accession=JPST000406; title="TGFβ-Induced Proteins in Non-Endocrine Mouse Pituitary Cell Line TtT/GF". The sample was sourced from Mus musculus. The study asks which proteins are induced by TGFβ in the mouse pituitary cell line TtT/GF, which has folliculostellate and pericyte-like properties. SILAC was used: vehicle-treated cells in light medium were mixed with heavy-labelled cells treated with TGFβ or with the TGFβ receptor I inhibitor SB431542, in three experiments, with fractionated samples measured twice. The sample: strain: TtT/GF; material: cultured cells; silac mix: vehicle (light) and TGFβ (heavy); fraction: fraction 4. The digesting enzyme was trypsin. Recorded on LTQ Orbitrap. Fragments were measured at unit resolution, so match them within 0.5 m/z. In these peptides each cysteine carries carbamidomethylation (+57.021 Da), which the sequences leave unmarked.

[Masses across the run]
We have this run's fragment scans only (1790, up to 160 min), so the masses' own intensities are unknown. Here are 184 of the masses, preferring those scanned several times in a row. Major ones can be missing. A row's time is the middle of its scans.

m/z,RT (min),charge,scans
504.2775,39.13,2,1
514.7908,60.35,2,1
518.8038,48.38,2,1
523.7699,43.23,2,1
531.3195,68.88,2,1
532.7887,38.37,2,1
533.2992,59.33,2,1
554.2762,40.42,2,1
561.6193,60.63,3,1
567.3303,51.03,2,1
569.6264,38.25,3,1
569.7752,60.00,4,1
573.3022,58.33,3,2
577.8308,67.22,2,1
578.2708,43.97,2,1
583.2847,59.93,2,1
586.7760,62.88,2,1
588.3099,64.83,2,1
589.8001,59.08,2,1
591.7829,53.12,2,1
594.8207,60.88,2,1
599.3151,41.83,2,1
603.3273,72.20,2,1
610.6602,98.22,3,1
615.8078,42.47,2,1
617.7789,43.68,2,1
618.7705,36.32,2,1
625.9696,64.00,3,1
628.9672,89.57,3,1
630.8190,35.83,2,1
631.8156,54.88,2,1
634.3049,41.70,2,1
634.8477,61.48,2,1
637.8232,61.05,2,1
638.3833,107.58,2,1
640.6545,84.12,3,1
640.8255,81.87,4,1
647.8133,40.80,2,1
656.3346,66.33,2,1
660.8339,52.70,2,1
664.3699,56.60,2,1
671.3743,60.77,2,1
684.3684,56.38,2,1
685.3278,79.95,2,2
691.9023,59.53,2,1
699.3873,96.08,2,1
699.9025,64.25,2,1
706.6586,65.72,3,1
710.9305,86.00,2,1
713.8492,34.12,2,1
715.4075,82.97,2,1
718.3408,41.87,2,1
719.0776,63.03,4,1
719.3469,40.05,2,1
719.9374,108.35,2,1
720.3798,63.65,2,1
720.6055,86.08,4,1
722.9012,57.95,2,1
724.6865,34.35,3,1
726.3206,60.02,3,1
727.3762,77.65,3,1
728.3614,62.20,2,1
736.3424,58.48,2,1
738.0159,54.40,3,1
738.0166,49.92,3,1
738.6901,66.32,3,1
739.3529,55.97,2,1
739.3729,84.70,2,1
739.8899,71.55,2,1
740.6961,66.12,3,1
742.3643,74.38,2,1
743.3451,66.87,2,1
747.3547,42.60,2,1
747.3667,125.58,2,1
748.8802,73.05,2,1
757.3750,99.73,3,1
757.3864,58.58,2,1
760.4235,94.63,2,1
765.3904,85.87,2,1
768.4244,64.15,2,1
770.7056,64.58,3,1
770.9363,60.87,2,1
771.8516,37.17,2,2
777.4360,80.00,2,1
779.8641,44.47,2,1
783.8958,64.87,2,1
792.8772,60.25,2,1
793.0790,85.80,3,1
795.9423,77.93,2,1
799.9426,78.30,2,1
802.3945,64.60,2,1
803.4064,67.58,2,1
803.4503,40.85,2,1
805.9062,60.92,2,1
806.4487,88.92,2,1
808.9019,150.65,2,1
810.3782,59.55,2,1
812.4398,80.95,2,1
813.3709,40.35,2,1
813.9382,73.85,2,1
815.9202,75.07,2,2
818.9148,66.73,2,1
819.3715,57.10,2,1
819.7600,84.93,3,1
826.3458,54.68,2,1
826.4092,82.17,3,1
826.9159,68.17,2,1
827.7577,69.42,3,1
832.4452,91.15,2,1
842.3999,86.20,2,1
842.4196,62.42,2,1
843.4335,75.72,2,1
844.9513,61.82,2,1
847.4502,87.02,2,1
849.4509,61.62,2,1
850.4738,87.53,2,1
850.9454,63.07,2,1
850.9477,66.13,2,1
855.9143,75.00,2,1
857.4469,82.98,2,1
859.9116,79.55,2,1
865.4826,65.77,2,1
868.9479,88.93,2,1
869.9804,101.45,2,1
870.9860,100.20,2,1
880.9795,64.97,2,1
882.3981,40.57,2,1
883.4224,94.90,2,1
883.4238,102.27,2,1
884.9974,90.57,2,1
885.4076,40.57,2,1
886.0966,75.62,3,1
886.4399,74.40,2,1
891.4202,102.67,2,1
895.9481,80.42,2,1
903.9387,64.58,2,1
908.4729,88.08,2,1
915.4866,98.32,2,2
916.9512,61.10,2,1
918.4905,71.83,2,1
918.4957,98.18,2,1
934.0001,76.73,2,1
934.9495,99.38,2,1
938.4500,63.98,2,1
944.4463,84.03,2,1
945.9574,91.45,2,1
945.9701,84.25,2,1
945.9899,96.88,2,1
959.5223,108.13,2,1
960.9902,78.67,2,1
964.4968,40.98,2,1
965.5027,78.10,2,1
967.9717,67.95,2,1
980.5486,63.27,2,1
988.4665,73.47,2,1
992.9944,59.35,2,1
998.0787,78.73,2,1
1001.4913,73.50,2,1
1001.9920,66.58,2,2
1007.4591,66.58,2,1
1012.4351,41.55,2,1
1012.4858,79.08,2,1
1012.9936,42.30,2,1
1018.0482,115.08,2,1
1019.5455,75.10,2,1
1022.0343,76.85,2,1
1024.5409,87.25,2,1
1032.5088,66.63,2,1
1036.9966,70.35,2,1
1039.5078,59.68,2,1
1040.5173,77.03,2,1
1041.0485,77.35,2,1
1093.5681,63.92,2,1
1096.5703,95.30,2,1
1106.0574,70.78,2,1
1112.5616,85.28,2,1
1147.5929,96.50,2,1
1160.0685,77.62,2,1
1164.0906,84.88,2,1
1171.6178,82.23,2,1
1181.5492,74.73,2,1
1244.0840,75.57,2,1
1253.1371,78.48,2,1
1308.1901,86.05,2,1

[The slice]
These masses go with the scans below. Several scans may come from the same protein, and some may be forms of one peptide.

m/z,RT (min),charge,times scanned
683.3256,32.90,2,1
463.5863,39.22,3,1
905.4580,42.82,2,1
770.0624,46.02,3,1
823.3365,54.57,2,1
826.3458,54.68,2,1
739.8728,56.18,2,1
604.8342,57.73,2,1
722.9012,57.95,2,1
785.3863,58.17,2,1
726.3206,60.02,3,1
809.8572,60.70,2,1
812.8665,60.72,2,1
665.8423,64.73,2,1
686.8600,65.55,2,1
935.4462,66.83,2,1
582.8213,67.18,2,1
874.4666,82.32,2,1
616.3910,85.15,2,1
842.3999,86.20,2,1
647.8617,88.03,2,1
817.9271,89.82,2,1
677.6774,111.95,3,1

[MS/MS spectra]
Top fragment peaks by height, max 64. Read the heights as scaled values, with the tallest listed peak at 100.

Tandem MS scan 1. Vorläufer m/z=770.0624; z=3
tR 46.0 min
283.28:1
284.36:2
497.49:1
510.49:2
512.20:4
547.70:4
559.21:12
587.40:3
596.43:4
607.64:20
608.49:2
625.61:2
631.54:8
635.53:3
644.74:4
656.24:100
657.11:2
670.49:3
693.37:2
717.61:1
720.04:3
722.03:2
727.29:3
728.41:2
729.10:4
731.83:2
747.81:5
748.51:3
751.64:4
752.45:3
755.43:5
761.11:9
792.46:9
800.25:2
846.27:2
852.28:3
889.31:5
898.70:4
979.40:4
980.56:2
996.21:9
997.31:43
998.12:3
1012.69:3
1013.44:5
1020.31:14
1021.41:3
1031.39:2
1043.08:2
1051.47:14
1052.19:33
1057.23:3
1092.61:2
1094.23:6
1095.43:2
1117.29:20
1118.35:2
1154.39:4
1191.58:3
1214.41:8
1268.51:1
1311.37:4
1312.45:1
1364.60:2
Fragment ions:
512.20	y(4)
547.70	b(11) 2+
559.21	y(10) 2+
596.43	b(12) 2+
607.64	y(11) 2+
644.74	b(13) 2+
656.24	y(12) 2+
693.37	b(14) 2+
852.28	y(7)
898.70	b(18) 2+
979.40	b(10)-H2O
980.56	b(10)-H2O iso1
997.31	b(10)
998.12	b(10) iso1
1020.31	y(9)
1021.41	y(9) iso1
1052.19	y(20) 2+
1094.23	b(11)
1095.43	b(11) iso1
1117.29	y(10)
1118.35	y(10) iso1
1191.58	b(12)
1214.41	y(11)
1311.37	y(12)
1312.45	y(12) iso1
Best match: AK(+6.02)PPPGGEQEPPPPAPQDVEMK(+6.02)
Posterior probability: 99%
Alternatives: n/a
Protein: 26S proteasome non-ATPase regulatory subunit 3 (Psmd3, P14685)

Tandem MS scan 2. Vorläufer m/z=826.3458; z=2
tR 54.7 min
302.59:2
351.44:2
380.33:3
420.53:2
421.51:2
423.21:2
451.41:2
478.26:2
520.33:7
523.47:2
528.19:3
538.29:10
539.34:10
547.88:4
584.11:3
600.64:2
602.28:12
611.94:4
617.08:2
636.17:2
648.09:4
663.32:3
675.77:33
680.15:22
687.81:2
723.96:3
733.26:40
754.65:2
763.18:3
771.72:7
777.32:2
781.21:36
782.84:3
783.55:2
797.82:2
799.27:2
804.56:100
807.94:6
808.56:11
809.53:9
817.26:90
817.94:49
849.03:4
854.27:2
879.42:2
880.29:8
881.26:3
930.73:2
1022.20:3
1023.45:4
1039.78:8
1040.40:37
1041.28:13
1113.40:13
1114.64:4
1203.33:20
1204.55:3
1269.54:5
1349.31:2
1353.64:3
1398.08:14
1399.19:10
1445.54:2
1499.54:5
Fragment ions:
520.33	y(4)
584.11	a(5)
602.28	y(9) 2+
611.94	b(5)
675.77	y(10) 2+
680.15	y(5)
733.26	y(11) 2+
763.18	y(6)-H2O
781.21	y(6)
797.82	y(12) 2+
817.26	precursor-H2O 2+
880.29	y(7)
881.26	y(7) iso1
1022.20	y(8)-H2O
1023.45	y(8)-NH3
1040.40	y(8)
1041.28	y(8) iso1
1203.33	y(9)
1269.54	b(10)
1499.54	b(12)
Best match: GEDFYCVTCHETK(+6.02)
Posterior probability: 99%
Alternatives: n/a
Protein: Four and a half LIM domains protein 1 (Fhl1, P97447)

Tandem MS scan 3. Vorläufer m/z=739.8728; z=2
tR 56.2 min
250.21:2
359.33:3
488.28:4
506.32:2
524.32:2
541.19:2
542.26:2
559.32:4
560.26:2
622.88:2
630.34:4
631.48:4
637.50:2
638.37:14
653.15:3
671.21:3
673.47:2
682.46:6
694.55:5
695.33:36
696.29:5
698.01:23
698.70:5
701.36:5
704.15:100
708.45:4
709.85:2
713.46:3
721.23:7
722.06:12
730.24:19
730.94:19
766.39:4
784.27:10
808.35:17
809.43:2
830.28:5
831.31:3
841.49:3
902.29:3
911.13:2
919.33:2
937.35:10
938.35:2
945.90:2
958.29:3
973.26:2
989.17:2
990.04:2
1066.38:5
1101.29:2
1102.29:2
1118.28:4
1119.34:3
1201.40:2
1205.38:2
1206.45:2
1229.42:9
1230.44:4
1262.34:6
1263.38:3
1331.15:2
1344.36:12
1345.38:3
Fragment ions:
541.19	y(4)
638.37	y(5)
653.15	b(5)-H2O
671.21	b(5)
695.33	y(6)
696.29	y(6) iso1
730.94	precursor-H2O 2+
766.39	b(6)-H2O
784.27	b(6)
808.35	y(7)
809.43	y(7) iso1
841.49	b(7)
937.35	y(8)
1066.38	y(9)
1229.42	y(10)
1230.44	y(10) iso1
1344.36	y(11)
1345.38	y(11) iso1
Best match: K(+6.02)DYEEIGPSICR(+6.02)
Posterior probability: 99%
Alternatives: n/a
Protein: Actin-related protein 3 (Actr3, Q99JY9)

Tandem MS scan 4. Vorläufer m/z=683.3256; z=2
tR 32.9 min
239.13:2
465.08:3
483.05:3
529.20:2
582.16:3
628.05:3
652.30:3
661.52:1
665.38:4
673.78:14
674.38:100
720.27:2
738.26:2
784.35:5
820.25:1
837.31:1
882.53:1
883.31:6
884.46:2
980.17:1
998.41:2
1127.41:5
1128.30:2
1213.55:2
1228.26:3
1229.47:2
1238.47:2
Fragment ions:
239.13	b(2)
465.08	b(4)-H2O
483.05	b(4)
529.20	y(4)
582.16	b(5)
674.38	precursor-H2O 2+
720.27	b(7)-H2O
738.26	b(7)
784.35	y(7)
837.31	b(8)
883.31	y(8)
884.46	y(8) iso1
998.41	y(9)
1127.41	y(10)
1128.30	y(10) iso1
Best match: HTEDVGVVCSEK(+6.02)
Posterior probability: 99%
Alternatives: n/a
Protein: Lysyl oxidase homolog 2 (Loxl2, P58022)

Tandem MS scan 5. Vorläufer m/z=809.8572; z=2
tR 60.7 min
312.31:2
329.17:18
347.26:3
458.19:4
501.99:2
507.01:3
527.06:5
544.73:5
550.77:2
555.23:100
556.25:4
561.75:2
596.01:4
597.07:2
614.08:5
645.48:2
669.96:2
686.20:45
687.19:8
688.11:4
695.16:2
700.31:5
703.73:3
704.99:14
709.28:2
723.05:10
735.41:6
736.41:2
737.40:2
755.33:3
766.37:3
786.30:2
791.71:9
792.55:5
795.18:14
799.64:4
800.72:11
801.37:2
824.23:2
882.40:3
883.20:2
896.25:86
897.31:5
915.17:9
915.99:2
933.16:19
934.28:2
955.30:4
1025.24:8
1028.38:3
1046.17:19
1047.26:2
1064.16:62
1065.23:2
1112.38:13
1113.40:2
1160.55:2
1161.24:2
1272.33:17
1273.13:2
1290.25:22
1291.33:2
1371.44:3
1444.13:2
Fragment ions:
329.17	y(3)
458.19	y(4)
507.01	b(4)
555.23	y(5)
556.25	y(5) iso1
686.20	y(6)
687.19	y(6) iso1
695.16	a(6)
704.99	b(6)-H2O
723.05	b(6)
800.72	precursor-H2O 2+
896.25	y(8)
897.31	y(8) iso1
915.17	b(8)-H2O
915.99	b(8)-H2O iso1
933.16	b(8)
934.28	b(8) iso1
1025.24	y(9)
1046.17	b(9)-H2O
1047.26	b(9)-H2O iso1
1064.16	b(9)
1065.23	b(9) iso1
1112.38	y(10)
1113.40	y(10) iso1
1161.24	b(10)
1272.33	y(11)
1273.13	y(11) iso1
1290.25	b(11)
1291.33	b(11) iso1
1371.44	y(12)
Best match: CSVCSEPIMPEPGR
Posterior probability: 99%
Alternatives: n/a
Protein: Zyxin (Zyx, Q62523)

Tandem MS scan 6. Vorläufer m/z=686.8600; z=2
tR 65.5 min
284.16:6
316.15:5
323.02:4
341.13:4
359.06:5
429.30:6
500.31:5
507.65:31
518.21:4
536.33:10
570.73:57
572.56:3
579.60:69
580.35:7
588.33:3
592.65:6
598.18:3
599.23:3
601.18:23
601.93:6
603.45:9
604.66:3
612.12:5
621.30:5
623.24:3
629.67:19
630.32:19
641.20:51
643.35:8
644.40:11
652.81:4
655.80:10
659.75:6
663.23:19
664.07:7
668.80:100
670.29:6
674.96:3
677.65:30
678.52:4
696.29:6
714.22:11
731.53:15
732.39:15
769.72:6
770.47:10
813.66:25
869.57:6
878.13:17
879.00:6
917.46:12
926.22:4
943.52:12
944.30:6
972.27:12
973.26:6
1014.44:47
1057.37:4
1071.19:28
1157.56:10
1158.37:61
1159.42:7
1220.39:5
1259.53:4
Fragment ions:
284.16	b(3)-H2O
316.15	y(2)
341.13	b(4)-H2O
359.06	b(4)
429.30	y(3)
507.65	y(8) 2+
536.33	y(9) 2+
570.73	y(10)-H2O 2+
579.60	y(10) 2+
603.45	b(6)
623.24	y(5)-H2O
630.32	y(11) 2+
641.20	y(5)
677.65	precursor-H2O 2+
714.22	b(7)-H2O
732.39	b(7)
770.47	y(6)
917.46	y(7)
926.22	b(9)-H2O
1014.44	y(8)
1057.37	b(10)
1071.19	y(9)
1158.37	y(10)
1159.42	y(10) iso1
1220.39	b(11)
1259.53	y(11)
Best match: ITSGPFEPDLYK(+6.02)
Posterior probability: 99%
Alternatives: n/a
Protein: Proliferation-associated protein 2G4 (Pa2g4, P50580)

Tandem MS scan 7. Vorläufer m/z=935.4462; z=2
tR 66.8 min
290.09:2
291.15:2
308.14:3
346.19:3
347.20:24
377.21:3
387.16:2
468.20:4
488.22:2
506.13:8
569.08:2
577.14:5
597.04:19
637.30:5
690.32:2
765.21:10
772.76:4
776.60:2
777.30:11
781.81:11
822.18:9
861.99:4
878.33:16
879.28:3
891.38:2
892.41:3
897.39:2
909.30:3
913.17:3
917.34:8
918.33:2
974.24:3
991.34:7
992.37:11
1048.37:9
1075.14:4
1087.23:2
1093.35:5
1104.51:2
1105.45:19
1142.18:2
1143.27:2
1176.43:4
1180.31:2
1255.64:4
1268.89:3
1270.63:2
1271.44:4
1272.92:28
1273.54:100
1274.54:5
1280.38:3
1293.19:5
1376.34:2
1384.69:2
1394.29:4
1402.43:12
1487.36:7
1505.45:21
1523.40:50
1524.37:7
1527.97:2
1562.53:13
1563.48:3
Fragment ions:
290.09	b(2)-H2O
308.14	b(2)
347.20	y(3)
569.08	a(4)
577.14	y(5)
597.04	b(4)
637.30	y(13) 2+
690.32	y(6)
765.21	b(6)
777.30	y(7)
781.81	y(15) 2+
822.18	b(7)
878.33	y(8)
974.24	b(9)-H2O
991.34	y(9)
992.37	b(9)
1048.37	y(10)
1075.14	b(10)-H2O
1093.35	b(10)
1105.45	y(11)
1176.43	y(12)
1180.31	b(11)
1255.64	y(13)-H2O
1273.54	y(13)
1274.54	y(13) iso1
1376.34	b(13)-H2O
1384.69	y(14)-H2O
1394.29	b(13)
1402.43	y(14)
1505.45	b(14)-H2O
1523.40	b(14)
1524.37	b(14) iso1
1562.53	y(15)
1563.48	y(15) iso1
Best match: FCCEPAGGLTSLTEPPK(+6.02)
Posterior probability: 99%
Alternatives: n/a
Protein: NADH dehydrogenase [ubiquinone] flavoprotein 2, mitochondrial (Ndufv2, Q9D6J6)

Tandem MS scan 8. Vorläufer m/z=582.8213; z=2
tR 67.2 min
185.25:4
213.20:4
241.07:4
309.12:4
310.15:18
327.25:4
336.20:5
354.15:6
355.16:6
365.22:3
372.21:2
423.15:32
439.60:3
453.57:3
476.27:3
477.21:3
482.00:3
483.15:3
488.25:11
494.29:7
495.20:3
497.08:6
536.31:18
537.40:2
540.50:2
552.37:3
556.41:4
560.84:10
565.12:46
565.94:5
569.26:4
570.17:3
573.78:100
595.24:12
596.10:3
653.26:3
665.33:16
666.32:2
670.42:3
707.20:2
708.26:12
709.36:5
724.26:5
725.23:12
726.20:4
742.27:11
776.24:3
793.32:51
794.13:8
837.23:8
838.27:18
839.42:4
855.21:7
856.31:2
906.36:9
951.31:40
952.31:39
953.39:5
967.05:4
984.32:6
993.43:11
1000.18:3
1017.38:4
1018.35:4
Fragment ions:
241.07	b(3)-H2O
310.15	y(2)
354.15	b(4)-H2O
355.16	b(4)-NH3
372.21	b(4)
423.15	y(3)
483.15	b(5)-NH3
488.25	y(8)-H2O 2+
536.31	y(4)
537.40	y(4) iso1
573.78	precursor-H2O 2+
665.33	y(5)
666.32	y(5) iso1
724.26	b(7)-H2O
725.23	b(7)-NH3
726.20	b(7)-NH3 iso1
742.27	b(7)
776.24	y(6)-NH3
793.32	y(6)
794.13	y(6) iso1
838.27	b(8)-NH3
839.42	b(8)-NH3 iso1
855.21	b(8)
856.31	b(8) iso1
906.36	y(7)
984.32	b(9)
993.43	y(8)
Best match: GNSLQEILER(+6.02)
Posterior probability: 99%
Alternatives: n/a
Protein: Vigilin (Hdlbp, Q8VDJ3)

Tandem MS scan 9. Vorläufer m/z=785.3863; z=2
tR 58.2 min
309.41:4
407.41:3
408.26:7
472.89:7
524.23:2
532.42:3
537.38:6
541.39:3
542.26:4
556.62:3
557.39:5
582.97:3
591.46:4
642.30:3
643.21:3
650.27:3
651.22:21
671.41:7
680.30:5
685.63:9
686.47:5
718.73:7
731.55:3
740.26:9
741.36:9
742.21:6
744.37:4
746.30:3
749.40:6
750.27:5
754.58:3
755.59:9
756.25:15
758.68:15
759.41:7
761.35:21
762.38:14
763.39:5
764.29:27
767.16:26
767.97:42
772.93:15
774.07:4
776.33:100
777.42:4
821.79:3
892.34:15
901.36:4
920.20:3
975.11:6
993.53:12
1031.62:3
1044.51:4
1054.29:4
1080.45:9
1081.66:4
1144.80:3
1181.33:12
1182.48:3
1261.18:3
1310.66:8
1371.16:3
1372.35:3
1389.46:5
Fragment ions:
408.26	y(3)
537.38	y(4)
650.27	a(6)
651.22	y(5)
761.35	y(6)-H2O
776.33	precursor-H2O 2+
892.34	y(7)
901.36	b(8)-H2O
993.53	y(8)
1080.45	y(9)
1181.33	y(10)
1182.48	y(10) iso1
1310.66	y(11)
1372.35	b(12)-NH3
1389.46	b(12)
Best match: QMETSTLQNEVQR(+6.02)
Posterior probability: 99%
Alternatives: n/a
Protein: Thyroid hormone receptor interactor 11 (Trip11, B2RY51)

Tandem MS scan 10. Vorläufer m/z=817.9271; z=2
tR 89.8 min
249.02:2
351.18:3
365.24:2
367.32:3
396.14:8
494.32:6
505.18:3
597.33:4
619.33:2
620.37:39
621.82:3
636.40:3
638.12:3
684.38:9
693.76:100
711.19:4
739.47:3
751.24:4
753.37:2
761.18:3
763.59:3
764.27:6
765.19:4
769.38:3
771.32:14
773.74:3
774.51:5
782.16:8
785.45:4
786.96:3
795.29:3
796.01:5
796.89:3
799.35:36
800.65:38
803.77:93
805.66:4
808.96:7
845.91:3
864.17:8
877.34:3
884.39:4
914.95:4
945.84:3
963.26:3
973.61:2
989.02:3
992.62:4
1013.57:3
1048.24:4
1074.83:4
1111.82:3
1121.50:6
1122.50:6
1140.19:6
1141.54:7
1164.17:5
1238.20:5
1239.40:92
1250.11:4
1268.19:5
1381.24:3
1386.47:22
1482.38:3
Fragment ions:
249.02	b(2)
396.14	b(3)
597.33	y(5)
620.37	y(11) 2+
684.38	y(6)
693.76	y(12) 2+
751.24	b(6)
771.32	y(7)
864.17	b(7)
884.39	y(8)
1239.40	y(11)
1386.47	y(12)
1482.38	b(13)
Best match: TFFPEEISSMVLTK(+6.02)
Posterior probability: 99%
Alternatives: n/a
Protein: Heat shock-related 70 kDa protein 2 (Hspa2, P17156)

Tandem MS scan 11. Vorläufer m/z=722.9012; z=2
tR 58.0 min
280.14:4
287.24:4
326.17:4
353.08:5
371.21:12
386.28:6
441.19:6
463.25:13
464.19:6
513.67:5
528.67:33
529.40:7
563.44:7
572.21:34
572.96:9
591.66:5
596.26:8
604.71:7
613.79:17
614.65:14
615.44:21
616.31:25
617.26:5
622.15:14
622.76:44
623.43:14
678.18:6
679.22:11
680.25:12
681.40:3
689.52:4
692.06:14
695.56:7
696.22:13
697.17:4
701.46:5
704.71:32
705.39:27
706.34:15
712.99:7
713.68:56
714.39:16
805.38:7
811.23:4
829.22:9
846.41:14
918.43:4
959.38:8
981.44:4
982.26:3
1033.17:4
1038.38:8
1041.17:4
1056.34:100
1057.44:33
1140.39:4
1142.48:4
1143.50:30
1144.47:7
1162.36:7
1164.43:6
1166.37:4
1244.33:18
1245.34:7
Fragment ions:
287.24	y(2)
371.21	b(4)-H2O
386.28	y(3)
528.67	y(9) 2+
572.21	y(10) 2+
613.79	y(11)-H2O 2+
616.31	y(5)
617.26	y(5) iso1
622.76	y(11) 2+
679.22	y(12) 2+
696.22	b(7)-H2O
697.17	b(7)-H2O iso1
713.68	precursor-H2O 2+
811.23	b(8)-H2O
829.22	b(8)
846.41	y(7)
959.38	y(8)
1038.38	y(9)-H2O
1056.34	y(9)
1057.44	y(9) iso1
1140.39	b(11)-H2O
1143.50	y(10)
1144.47	y(10) iso1
1244.33	y(11)
1245.34	y(11) iso1
Best match: SLTSPLDDTEVK(+6.02)K(+6.02)
Posterior probability: 99%
Alternatives: n/a
Protein: Vesicle-associated membrane protein-associated protein B (Vapb, Q9QY76)

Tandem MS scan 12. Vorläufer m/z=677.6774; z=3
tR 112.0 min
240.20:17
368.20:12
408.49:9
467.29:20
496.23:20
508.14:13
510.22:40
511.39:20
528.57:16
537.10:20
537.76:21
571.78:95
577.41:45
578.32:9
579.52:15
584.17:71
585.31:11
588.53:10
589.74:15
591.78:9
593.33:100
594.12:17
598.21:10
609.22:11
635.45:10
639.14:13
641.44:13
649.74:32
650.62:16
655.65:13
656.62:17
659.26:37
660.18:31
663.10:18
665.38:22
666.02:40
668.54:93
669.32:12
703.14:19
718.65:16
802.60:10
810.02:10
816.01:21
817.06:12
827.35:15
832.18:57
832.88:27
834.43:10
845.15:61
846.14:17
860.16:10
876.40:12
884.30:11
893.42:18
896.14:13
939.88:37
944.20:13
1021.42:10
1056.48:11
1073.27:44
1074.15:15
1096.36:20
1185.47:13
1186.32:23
Fragment ions:
368.20	y(3)
537.10	b(9) 2+
593.33	b(10) 2+
666.02	b(11)-H2O 2+
703.14	b(6)
718.65	b(12) 2+
816.01	b(7)
817.06	b(7) iso1
832.18	b(14) 2+
845.15	y(7)
846.14	y(7) iso1
896.14	b(15) 2+
939.88	b(16) 2+
944.20	b(8)
1073.27	b(9)
1074.15	b(9) iso1
1186.32	b(10)
Best match: NM(+15.99)AEQIIQEIYSQVQSK(+6.02)
Posterior probability: 99%
Alternatives: n/a
Protein: Transketolase (Tkt, P40142)

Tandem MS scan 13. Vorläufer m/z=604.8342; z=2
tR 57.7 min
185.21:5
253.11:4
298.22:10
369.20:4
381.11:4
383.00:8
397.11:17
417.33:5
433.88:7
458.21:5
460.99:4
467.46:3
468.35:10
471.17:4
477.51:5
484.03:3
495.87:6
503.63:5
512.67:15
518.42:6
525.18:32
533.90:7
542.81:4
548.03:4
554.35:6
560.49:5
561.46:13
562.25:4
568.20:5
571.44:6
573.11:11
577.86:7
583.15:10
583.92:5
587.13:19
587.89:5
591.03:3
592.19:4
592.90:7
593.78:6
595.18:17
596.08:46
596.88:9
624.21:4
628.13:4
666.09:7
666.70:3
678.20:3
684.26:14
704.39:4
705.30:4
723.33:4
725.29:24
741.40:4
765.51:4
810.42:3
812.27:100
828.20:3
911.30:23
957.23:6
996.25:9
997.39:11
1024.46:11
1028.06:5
Fragment ions:
185.21	b(2)
298.22	b(3)
369.20	a(4)
381.11	y(3)
397.11	b(4)
468.35	y(4)
512.67	y(10) 2+
525.18	y(5)
595.18	b(6)-H2O
684.26	b(7)
723.33	b(8)-H2O
725.29	y(7)
741.40	b(8)
810.42	b(9)-H2O
812.27	y(8)
911.30	y(9)
1024.46	y(10)
Best match: IALVSEAGSEAR(+6.02)
Posterior probability: 99%
Alternatives: n/a
Protein: Mechanosensitive cation channel TMEM63A (Tmem63a, Q91YT8)

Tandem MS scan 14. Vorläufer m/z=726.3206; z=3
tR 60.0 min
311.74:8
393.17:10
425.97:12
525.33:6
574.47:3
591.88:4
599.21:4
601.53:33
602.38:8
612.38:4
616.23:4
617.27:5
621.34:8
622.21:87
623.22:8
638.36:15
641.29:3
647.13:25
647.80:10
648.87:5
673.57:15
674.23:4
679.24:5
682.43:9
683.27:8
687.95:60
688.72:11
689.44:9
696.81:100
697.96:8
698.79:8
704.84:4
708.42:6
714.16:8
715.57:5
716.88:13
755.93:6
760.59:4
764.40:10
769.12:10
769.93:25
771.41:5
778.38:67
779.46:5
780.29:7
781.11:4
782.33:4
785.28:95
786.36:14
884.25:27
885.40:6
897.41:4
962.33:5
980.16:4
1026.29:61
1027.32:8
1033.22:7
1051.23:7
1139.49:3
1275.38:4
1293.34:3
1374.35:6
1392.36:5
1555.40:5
Fragment ions:
311.74	y(6) 2+
393.17	y(7) 2+
525.33	y(5)
599.21	y(12) 2+
622.21	y(6)
623.22	y(6) iso1
638.36	b(11)-H2O 2+
647.13	b(11) 2+
687.95	b(12)-H2O 2+
696.81	b(12) 2+
769.12	b(13)-H2O 2+
778.38	b(13) 2+
785.28	y(7)
786.36	y(7) iso1
884.25	y(8)
885.40	y(8) iso1
962.33	b(7)-H2O
980.16	b(7)
1033.22	b(8)-H2O
1051.23	b(8)
1275.38	b(11)-H2O
1293.34	b(11)
1392.36	b(12)
1555.40	b(13)
Best match: ENECHFYAGGQVYPGEASR(+6.02)
Posterior probability: 90%
Alternatives: n/a
Protein: Peroxiredoxin-4 (Prdx4, O08807)

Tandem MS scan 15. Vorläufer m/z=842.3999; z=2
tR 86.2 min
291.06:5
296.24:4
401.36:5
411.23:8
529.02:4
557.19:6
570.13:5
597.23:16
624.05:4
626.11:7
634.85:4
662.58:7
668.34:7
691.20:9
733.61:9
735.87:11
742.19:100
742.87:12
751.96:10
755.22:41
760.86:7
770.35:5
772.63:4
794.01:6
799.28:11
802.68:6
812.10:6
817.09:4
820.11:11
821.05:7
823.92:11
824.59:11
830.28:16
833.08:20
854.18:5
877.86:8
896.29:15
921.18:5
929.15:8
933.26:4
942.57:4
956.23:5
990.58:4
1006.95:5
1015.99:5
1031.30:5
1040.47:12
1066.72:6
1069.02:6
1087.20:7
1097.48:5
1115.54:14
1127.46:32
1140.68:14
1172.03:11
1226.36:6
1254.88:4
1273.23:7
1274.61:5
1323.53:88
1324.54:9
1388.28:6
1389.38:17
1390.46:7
Fragment ions:
296.24	y(2)
411.23	y(3)
557.19	b(5)
597.23	y(4)
626.11	b(6)-H2O
668.34	y(5)
742.19	y(12) 2+
755.22	y(6)
799.28	y(13) 2+
830.28	b(7)
1040.47	y(8)
1127.46	y(9)
1323.53	y(11)
1324.54	y(11) iso1
Best match: SLCPVSWVSAWDDR(+6.02)
Posterior probability: 99%
Alternatives: n/a
Protein: Cytochrome c oxidase subunit 6B1 (Cox6b1, P56391)

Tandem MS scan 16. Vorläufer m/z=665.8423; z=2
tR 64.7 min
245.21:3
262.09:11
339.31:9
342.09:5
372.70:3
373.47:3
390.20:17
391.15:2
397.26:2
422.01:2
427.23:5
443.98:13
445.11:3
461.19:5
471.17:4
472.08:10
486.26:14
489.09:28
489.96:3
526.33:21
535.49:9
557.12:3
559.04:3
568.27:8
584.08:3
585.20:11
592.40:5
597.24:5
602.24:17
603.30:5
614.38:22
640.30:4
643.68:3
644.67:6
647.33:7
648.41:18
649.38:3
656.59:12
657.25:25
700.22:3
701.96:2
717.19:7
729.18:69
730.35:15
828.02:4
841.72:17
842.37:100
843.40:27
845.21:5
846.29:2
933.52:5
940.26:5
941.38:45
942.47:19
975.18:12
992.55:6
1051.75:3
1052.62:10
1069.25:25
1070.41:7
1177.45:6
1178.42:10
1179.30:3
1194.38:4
Fragment ions:
262.09	b(2)
339.31	y(3)
390.20	b(3)
391.15	b(3) iso1
461.19	a(4)
472.08	b(4)-NH3
486.26	y(4)
489.09	b(4)
489.96	b(4) iso1
526.33	y(9)-H2O 2+
535.49	y(9) 2+
585.20	b(5)-NH3
592.40	y(10) 2+
597.24	y(5)-NH3
602.24	b(5)
603.30	b(5) iso1
614.38	y(5)
656.59	precursor-H2O 2+
700.22	b(6)-NH3
717.19	b(6)
729.18	y(6)
730.35	y(6) iso1
842.37	y(7)
843.40	y(7) iso1
845.21	b(7)
846.29	b(7) iso1
941.38	y(8)
942.47	y(8) iso1
992.55	b(8)
1069.25	y(9)
1070.41	y(9) iso1
1178.42	b(10)
1179.30	b(10) iso1
Best match: FNQVLDQFGEK(+6.02)
Posterior probability: 99%
Alternatives: n/a
Protein: 26S proteasome non-ATPase regulatory subunit 3 (Psmd3, P14685)

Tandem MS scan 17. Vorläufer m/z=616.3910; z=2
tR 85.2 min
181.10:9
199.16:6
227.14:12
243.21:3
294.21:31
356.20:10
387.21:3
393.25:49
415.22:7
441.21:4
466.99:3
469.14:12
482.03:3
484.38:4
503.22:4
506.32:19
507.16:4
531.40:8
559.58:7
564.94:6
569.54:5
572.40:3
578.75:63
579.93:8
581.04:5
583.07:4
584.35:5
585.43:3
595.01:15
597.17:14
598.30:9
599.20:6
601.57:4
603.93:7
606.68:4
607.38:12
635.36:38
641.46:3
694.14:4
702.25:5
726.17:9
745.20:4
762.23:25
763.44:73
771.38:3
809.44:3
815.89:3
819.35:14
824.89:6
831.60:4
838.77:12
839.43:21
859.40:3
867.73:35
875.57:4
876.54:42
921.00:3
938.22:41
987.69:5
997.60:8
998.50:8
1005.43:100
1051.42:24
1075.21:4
Fragment ions:
181.10	y(1)
199.16	a(2)
227.14	b(2)
294.21	y(2)
356.20	b(3)
393.25	y(3)
441.21	a(4)
469.14	b(4)
503.22	y(8) 2+
506.32	y(4)
507.16	y(4) iso1
597.17	b(5)
607.38	precursor-H2O 2+
635.36	y(5)
763.44	y(6)
839.43	b(7)
859.40	y(7)-NH3
876.54	y(7)
1005.43	y(8)
Best match: LLELQELVLR(+6.02)
Posterior probability: 99%
Alternatives: n/a
Protein: Golgin subfamily A member 2 (Golga2, Q921M4)

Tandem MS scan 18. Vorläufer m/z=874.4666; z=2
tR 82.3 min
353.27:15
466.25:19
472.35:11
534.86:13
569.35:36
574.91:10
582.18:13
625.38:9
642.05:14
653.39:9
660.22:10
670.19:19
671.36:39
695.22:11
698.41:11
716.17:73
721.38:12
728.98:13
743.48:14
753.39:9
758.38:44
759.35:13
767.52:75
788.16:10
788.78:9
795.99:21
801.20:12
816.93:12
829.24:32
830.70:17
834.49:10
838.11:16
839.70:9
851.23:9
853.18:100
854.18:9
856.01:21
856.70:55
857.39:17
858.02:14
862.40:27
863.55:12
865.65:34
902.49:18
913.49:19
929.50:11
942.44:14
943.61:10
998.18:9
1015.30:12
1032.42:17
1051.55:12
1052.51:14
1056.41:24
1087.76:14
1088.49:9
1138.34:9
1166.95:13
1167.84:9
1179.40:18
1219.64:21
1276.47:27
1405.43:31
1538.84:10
Fragment ions:
353.27	y(3)
569.35	y(5)
716.17	y(6)
758.38	y(13)-H2O 2+
767.52	y(13) 2+
788.16	b(7)-H2O
829.24	y(7)
865.65	precursor-H2O 2+
942.44	y(8)
943.61	y(8) iso1
1015.30	b(9)-NH3
1032.42	b(9)
1056.41	y(9)
1179.40	b(10)
1219.64	y(10)
1276.47	y(11)
1405.43	y(12)
Best match: TLQEGYNLLFSESLK(+6.02)
Posterior probability: 99%
Alternatives: n/a
Protein: Dystonin (Dst, Q91ZU6)

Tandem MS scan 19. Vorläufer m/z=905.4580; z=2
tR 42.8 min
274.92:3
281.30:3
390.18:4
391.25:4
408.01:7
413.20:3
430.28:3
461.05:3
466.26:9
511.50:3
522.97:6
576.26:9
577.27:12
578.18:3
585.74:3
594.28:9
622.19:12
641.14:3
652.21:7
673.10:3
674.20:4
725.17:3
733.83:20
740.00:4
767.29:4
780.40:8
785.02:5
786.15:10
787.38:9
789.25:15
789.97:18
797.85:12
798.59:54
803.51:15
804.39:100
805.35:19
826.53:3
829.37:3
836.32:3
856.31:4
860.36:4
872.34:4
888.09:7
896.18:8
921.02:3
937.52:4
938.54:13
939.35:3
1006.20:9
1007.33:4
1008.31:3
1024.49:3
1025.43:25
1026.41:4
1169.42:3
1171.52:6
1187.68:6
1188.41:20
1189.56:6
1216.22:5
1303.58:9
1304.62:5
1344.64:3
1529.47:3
Fragment ions:
281.30	y(2)
391.25	y(3)-H2O
466.26	y(4)
576.26	y(5)-H2O
577.27	y(5)-NH3
578.18	y(5)-NH3 iso1
594.28	y(5)
622.19	b(5)
733.83	y(12) 2+
767.29	b(6)-H2O
789.25	y(13)-H2O 2+
798.59	y(13) 2+
804.39	y(7)
805.35	y(7) iso1
872.34	b(7)
938.54	y(8)
939.35	y(8) iso1
1006.20	b(8)
1007.33	b(8) iso1
1025.43	y(9)
1026.41	y(9) iso1
1171.52	y(10)-NH3
1188.41	y(10)
1189.56	y(10) iso1
1303.58	y(11)
1304.62	y(11) iso1
1344.64	b(11)
1529.47	b(13)
Best match: VDEYDYSK(+6.02)PIQGQQK(+6.02)
Posterior probability: 99%
Alternatives: n/a
Protein: Succinate dehydrogenase [ubiquinone] flavoprotein subunit, mitochondrial (Sdha, Q8K2B3)

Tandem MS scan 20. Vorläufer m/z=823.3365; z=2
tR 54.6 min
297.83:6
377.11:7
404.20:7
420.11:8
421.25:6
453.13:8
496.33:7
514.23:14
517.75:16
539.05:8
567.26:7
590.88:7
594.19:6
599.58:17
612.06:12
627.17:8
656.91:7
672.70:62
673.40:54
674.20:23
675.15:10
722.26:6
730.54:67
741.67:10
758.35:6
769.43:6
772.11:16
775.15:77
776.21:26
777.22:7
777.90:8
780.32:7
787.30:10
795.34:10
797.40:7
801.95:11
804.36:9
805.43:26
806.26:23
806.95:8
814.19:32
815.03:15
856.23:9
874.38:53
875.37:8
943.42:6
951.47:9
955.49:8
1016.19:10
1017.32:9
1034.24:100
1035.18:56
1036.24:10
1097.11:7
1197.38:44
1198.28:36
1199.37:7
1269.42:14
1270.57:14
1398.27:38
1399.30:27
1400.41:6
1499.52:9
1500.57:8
Compared with scan 2, the neutral mass is about 6.02 Da lighter. Shared peaks include scan 2's b(5), b(10) and b(12). Shifted by that mass: scan 2's y(4) to 514.23, y(6) to 775.15, y(7) to 874.38, y(8) to 1034.24, y(9) to 1197.38.
Fragment ions:
377.11	y(3)
514.23	y(4)
517.75	y(8) 2+
594.19	b(5)-H2O
599.58	y(9) 2+
612.06	b(5)
672.70	y(10) 2+
730.54	y(11) 2+
758.35	y(6)-NH3
772.11	b(6)
775.15	y(6)
776.21	y(6) iso1
814.19	precursor-H2O 2+
856.23	y(7)-H2O
874.38	y(7)
875.37	y(7) iso1
1016.19	y(8)-H2O
1034.24	y(8)
1035.18	y(8) iso1
1197.38	y(9)
1198.28	y(9) iso1
1269.42	b(10)
1270.57	b(10) iso1
1398.27	b(11)
1399.30	b(11) iso1
1499.52	b(12)
1500.57	b(12) iso1
Best match: GEDFYCVTCHETK
Posterior probability: 99%
Alternatives: n/a
Protein: Four and a half LIM domains protein 1 (Fhl1, P97447)

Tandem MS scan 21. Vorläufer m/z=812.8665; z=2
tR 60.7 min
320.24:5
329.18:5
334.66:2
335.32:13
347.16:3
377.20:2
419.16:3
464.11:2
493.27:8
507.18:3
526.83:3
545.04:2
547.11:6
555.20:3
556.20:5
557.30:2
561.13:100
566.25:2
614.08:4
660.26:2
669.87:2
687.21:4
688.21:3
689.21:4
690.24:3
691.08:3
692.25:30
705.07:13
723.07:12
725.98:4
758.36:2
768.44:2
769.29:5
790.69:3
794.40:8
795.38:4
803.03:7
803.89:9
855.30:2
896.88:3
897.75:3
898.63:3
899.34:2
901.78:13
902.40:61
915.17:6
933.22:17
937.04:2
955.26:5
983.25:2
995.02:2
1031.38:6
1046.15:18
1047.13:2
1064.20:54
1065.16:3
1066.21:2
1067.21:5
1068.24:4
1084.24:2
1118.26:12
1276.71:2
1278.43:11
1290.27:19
Against scan 5, this peptide measures about 6.02 Da heavier. The peaks in common include that scan's b(6), b(8), b(9) and b(11). Shifted by that mass: that scan's y(3) to 335.32, y(4) to 464.11, y(5) to 561.13, y(6) to 692.25, y(8) to 902.40.
Fragment ions:
335.32	y(3)
347.16	b(3)
464.11	y(4)
561.13	y(5)
689.21	y(12) 2+
692.25	y(6)
705.07	b(6)-H2O
723.07	b(6)
803.89	precursor-H2O 2+
902.40	y(8)
915.17	b(8)-H2O
933.22	b(8)
1031.38	y(9)
1046.15	b(9)-H2O
1047.13	b(9)-H2O iso1
1064.20	b(9)
1065.16	b(9) iso1
1118.26	y(10)
1278.43	y(11)
1290.27	b(11)
Best match: CSVCSEPIMPEPGR(+6.02)
Posterior probability: 99%
Alternatives: n/a
Protein: Zyxin (Zyx, Q62523)

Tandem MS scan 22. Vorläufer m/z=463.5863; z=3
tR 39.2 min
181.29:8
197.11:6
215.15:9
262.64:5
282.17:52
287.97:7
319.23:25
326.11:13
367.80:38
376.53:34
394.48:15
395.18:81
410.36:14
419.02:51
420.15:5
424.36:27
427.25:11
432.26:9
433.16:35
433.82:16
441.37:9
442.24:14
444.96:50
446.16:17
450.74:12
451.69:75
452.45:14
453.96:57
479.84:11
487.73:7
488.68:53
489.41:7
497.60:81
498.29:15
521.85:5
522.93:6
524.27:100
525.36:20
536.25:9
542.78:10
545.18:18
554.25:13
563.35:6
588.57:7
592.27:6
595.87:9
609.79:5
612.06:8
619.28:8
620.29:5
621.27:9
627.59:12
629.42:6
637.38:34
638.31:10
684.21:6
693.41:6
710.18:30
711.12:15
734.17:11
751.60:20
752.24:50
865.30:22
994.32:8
Fragment ions:
262.64	y(4) 2+
282.17	y(2)
319.23	b(6) 2+ or y(5) 2+
367.80	b(7)-H2O 2+ or y(6)-H2O 2+
376.53	b(7) 2+ or y(6) 2+
395.18	y(3)
424.36	b(8)-H2O 2+
427.25	y(7) 2+
433.16	b(8) 2+
488.68	b(9)-H2O 2+
497.60	b(9) 2+
524.27	y(4)
525.36	y(4) iso1
536.25	b(5)
545.18	b(10)-H2O 2+
554.25	b(10) 2+
595.87	b(11)-H2O 2+
637.38	y(5)
638.31	y(5) iso1
752.24	b(7) or y(6)
865.30	b(8)
994.32	b(9)
Best match: K(+6.02)GESQTDIEITR(+6.02)
Posterior probability: 99%
Alternatives: n/a
Protein: T-complex protein 1 subunit gamma (Cct3, P80318)

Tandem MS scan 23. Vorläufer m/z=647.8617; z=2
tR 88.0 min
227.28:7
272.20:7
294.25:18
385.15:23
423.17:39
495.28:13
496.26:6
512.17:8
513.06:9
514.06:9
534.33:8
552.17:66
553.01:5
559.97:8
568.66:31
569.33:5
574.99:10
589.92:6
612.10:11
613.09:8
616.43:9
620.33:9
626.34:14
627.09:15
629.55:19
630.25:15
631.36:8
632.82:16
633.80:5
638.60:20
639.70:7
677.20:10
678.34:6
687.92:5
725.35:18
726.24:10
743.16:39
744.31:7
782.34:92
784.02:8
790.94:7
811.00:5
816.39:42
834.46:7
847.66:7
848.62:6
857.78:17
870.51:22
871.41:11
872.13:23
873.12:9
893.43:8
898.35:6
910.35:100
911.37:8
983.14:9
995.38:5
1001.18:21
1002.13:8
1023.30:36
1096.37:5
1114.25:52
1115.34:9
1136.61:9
Fragment ions:
272.20	b(3)
294.25	y(2)
385.15	b(4)
423.17	y(3)
495.28	b(5)-H2O
512.17	y(8) 2+
513.06	b(5)
552.17	y(4)
553.01	y(4) iso1
568.66	y(9) 2+
626.34	b(6)-H2O
627.09	b(6)-NH3
638.60	precursor-H2O 2+
725.35	b(7)-H2O
743.16	b(7)
744.31	b(7) iso1
782.34	y(6)
872.13	b(8)
873.12	b(8) iso1
893.43	y(7)-NH3
910.35	y(7)
911.37	y(7) iso1
1001.18	b(9)
1002.13	b(9) iso1
1023.30	y(8)
1096.37	b(10)-H2O
1114.25	b(10)
1115.34	b(10) iso1
1136.61	y(9)
Best match: SALLQMVEELR(+6.02)
Posterior probability: 99%
Alternatives: n/a
Protein: TBC1 domain family member 1 (Tbc1d1, Q60949)

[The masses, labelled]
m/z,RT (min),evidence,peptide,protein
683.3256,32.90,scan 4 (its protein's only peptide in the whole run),HTEDVGVVCSEK(+6.02),Loxl2 (rests on one peptide)
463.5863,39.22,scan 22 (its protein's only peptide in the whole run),K(+6.02)GESQTDIEITR(+6.02),Cct3 (rests on one peptide)
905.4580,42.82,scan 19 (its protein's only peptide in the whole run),VDEYDYSK(+6.02)PIQGQQK(+6.02),Sdha (rests on one peptide)
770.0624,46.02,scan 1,AK(+6.02)PPPGGEQEPPPPAPQDVEMK(+6.02),Psmd3
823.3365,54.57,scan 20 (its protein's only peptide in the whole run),GEDFYCVTCHETK,Fhl1 (rests on one peptide)
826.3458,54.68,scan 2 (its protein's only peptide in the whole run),GEDFYCVTCHETK(+6.02),Fhl1 (rests on one peptide)
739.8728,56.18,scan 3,K(+6.02)DYEEIGPSICR(+6.02),Actr3
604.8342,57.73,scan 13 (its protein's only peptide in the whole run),IALVSEAGSEAR(+6.02),Tmem63a (rests on one peptide)
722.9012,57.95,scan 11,SLTSPLDDTEVK(+6.02)K(+6.02),Vapb
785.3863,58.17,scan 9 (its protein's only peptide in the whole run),QMETSTLQNEVQR(+6.02),Trip11 (rests on one peptide)
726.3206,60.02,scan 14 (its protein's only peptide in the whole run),ENECHFYAGGQVYPGEASR(+6.02),Prdx4 (rests on one peptide)
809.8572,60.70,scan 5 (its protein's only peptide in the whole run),CSVCSEPIMPEPGR,Zyx (rests on one peptide)
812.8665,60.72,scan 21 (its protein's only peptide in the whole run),CSVCSEPIMPEPGR(+6.02),Zyx (rests on one peptide)
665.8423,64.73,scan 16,FNQVLDQFGEK(+6.02),Psmd3
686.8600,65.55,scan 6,ITSGPFEPDLYK(+6.02),Pa2g4
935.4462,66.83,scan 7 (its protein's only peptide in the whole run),FCCEPAGGLTSLTEPPK(+6.02),Ndufv2 (rests on one peptide)
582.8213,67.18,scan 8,GNSLQEILER(+6.02),Hdlbp
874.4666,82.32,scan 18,TLQEGYNLLFSESLK(+6.02),Dst
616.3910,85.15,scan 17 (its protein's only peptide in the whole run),LLELQELVLR(+6.02),Golga2 (rests on one peptide)
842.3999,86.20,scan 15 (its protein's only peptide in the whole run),SLCPVSWVSAWDDR(+6.02),Cox6b1 (rests on one peptide)
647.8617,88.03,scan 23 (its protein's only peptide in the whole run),SALLQMVEELR(+6.02),Tbc1d1 (rests on one peptide)
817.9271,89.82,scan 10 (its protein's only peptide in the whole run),TFFPEEISSMVLTK(+6.02),Hspa2 (rests on one peptide)
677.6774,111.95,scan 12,NM(+15.99)AEQIIQEIYSQVQSK(+6.02),Tkt

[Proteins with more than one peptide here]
- Scans 1 and 16: 2 peptides of 26S proteasome non-ATPase regulatory subunit 3 (Psmd3, P14685). These scans cover residues 15-36 and 371-381 of its 530 residues.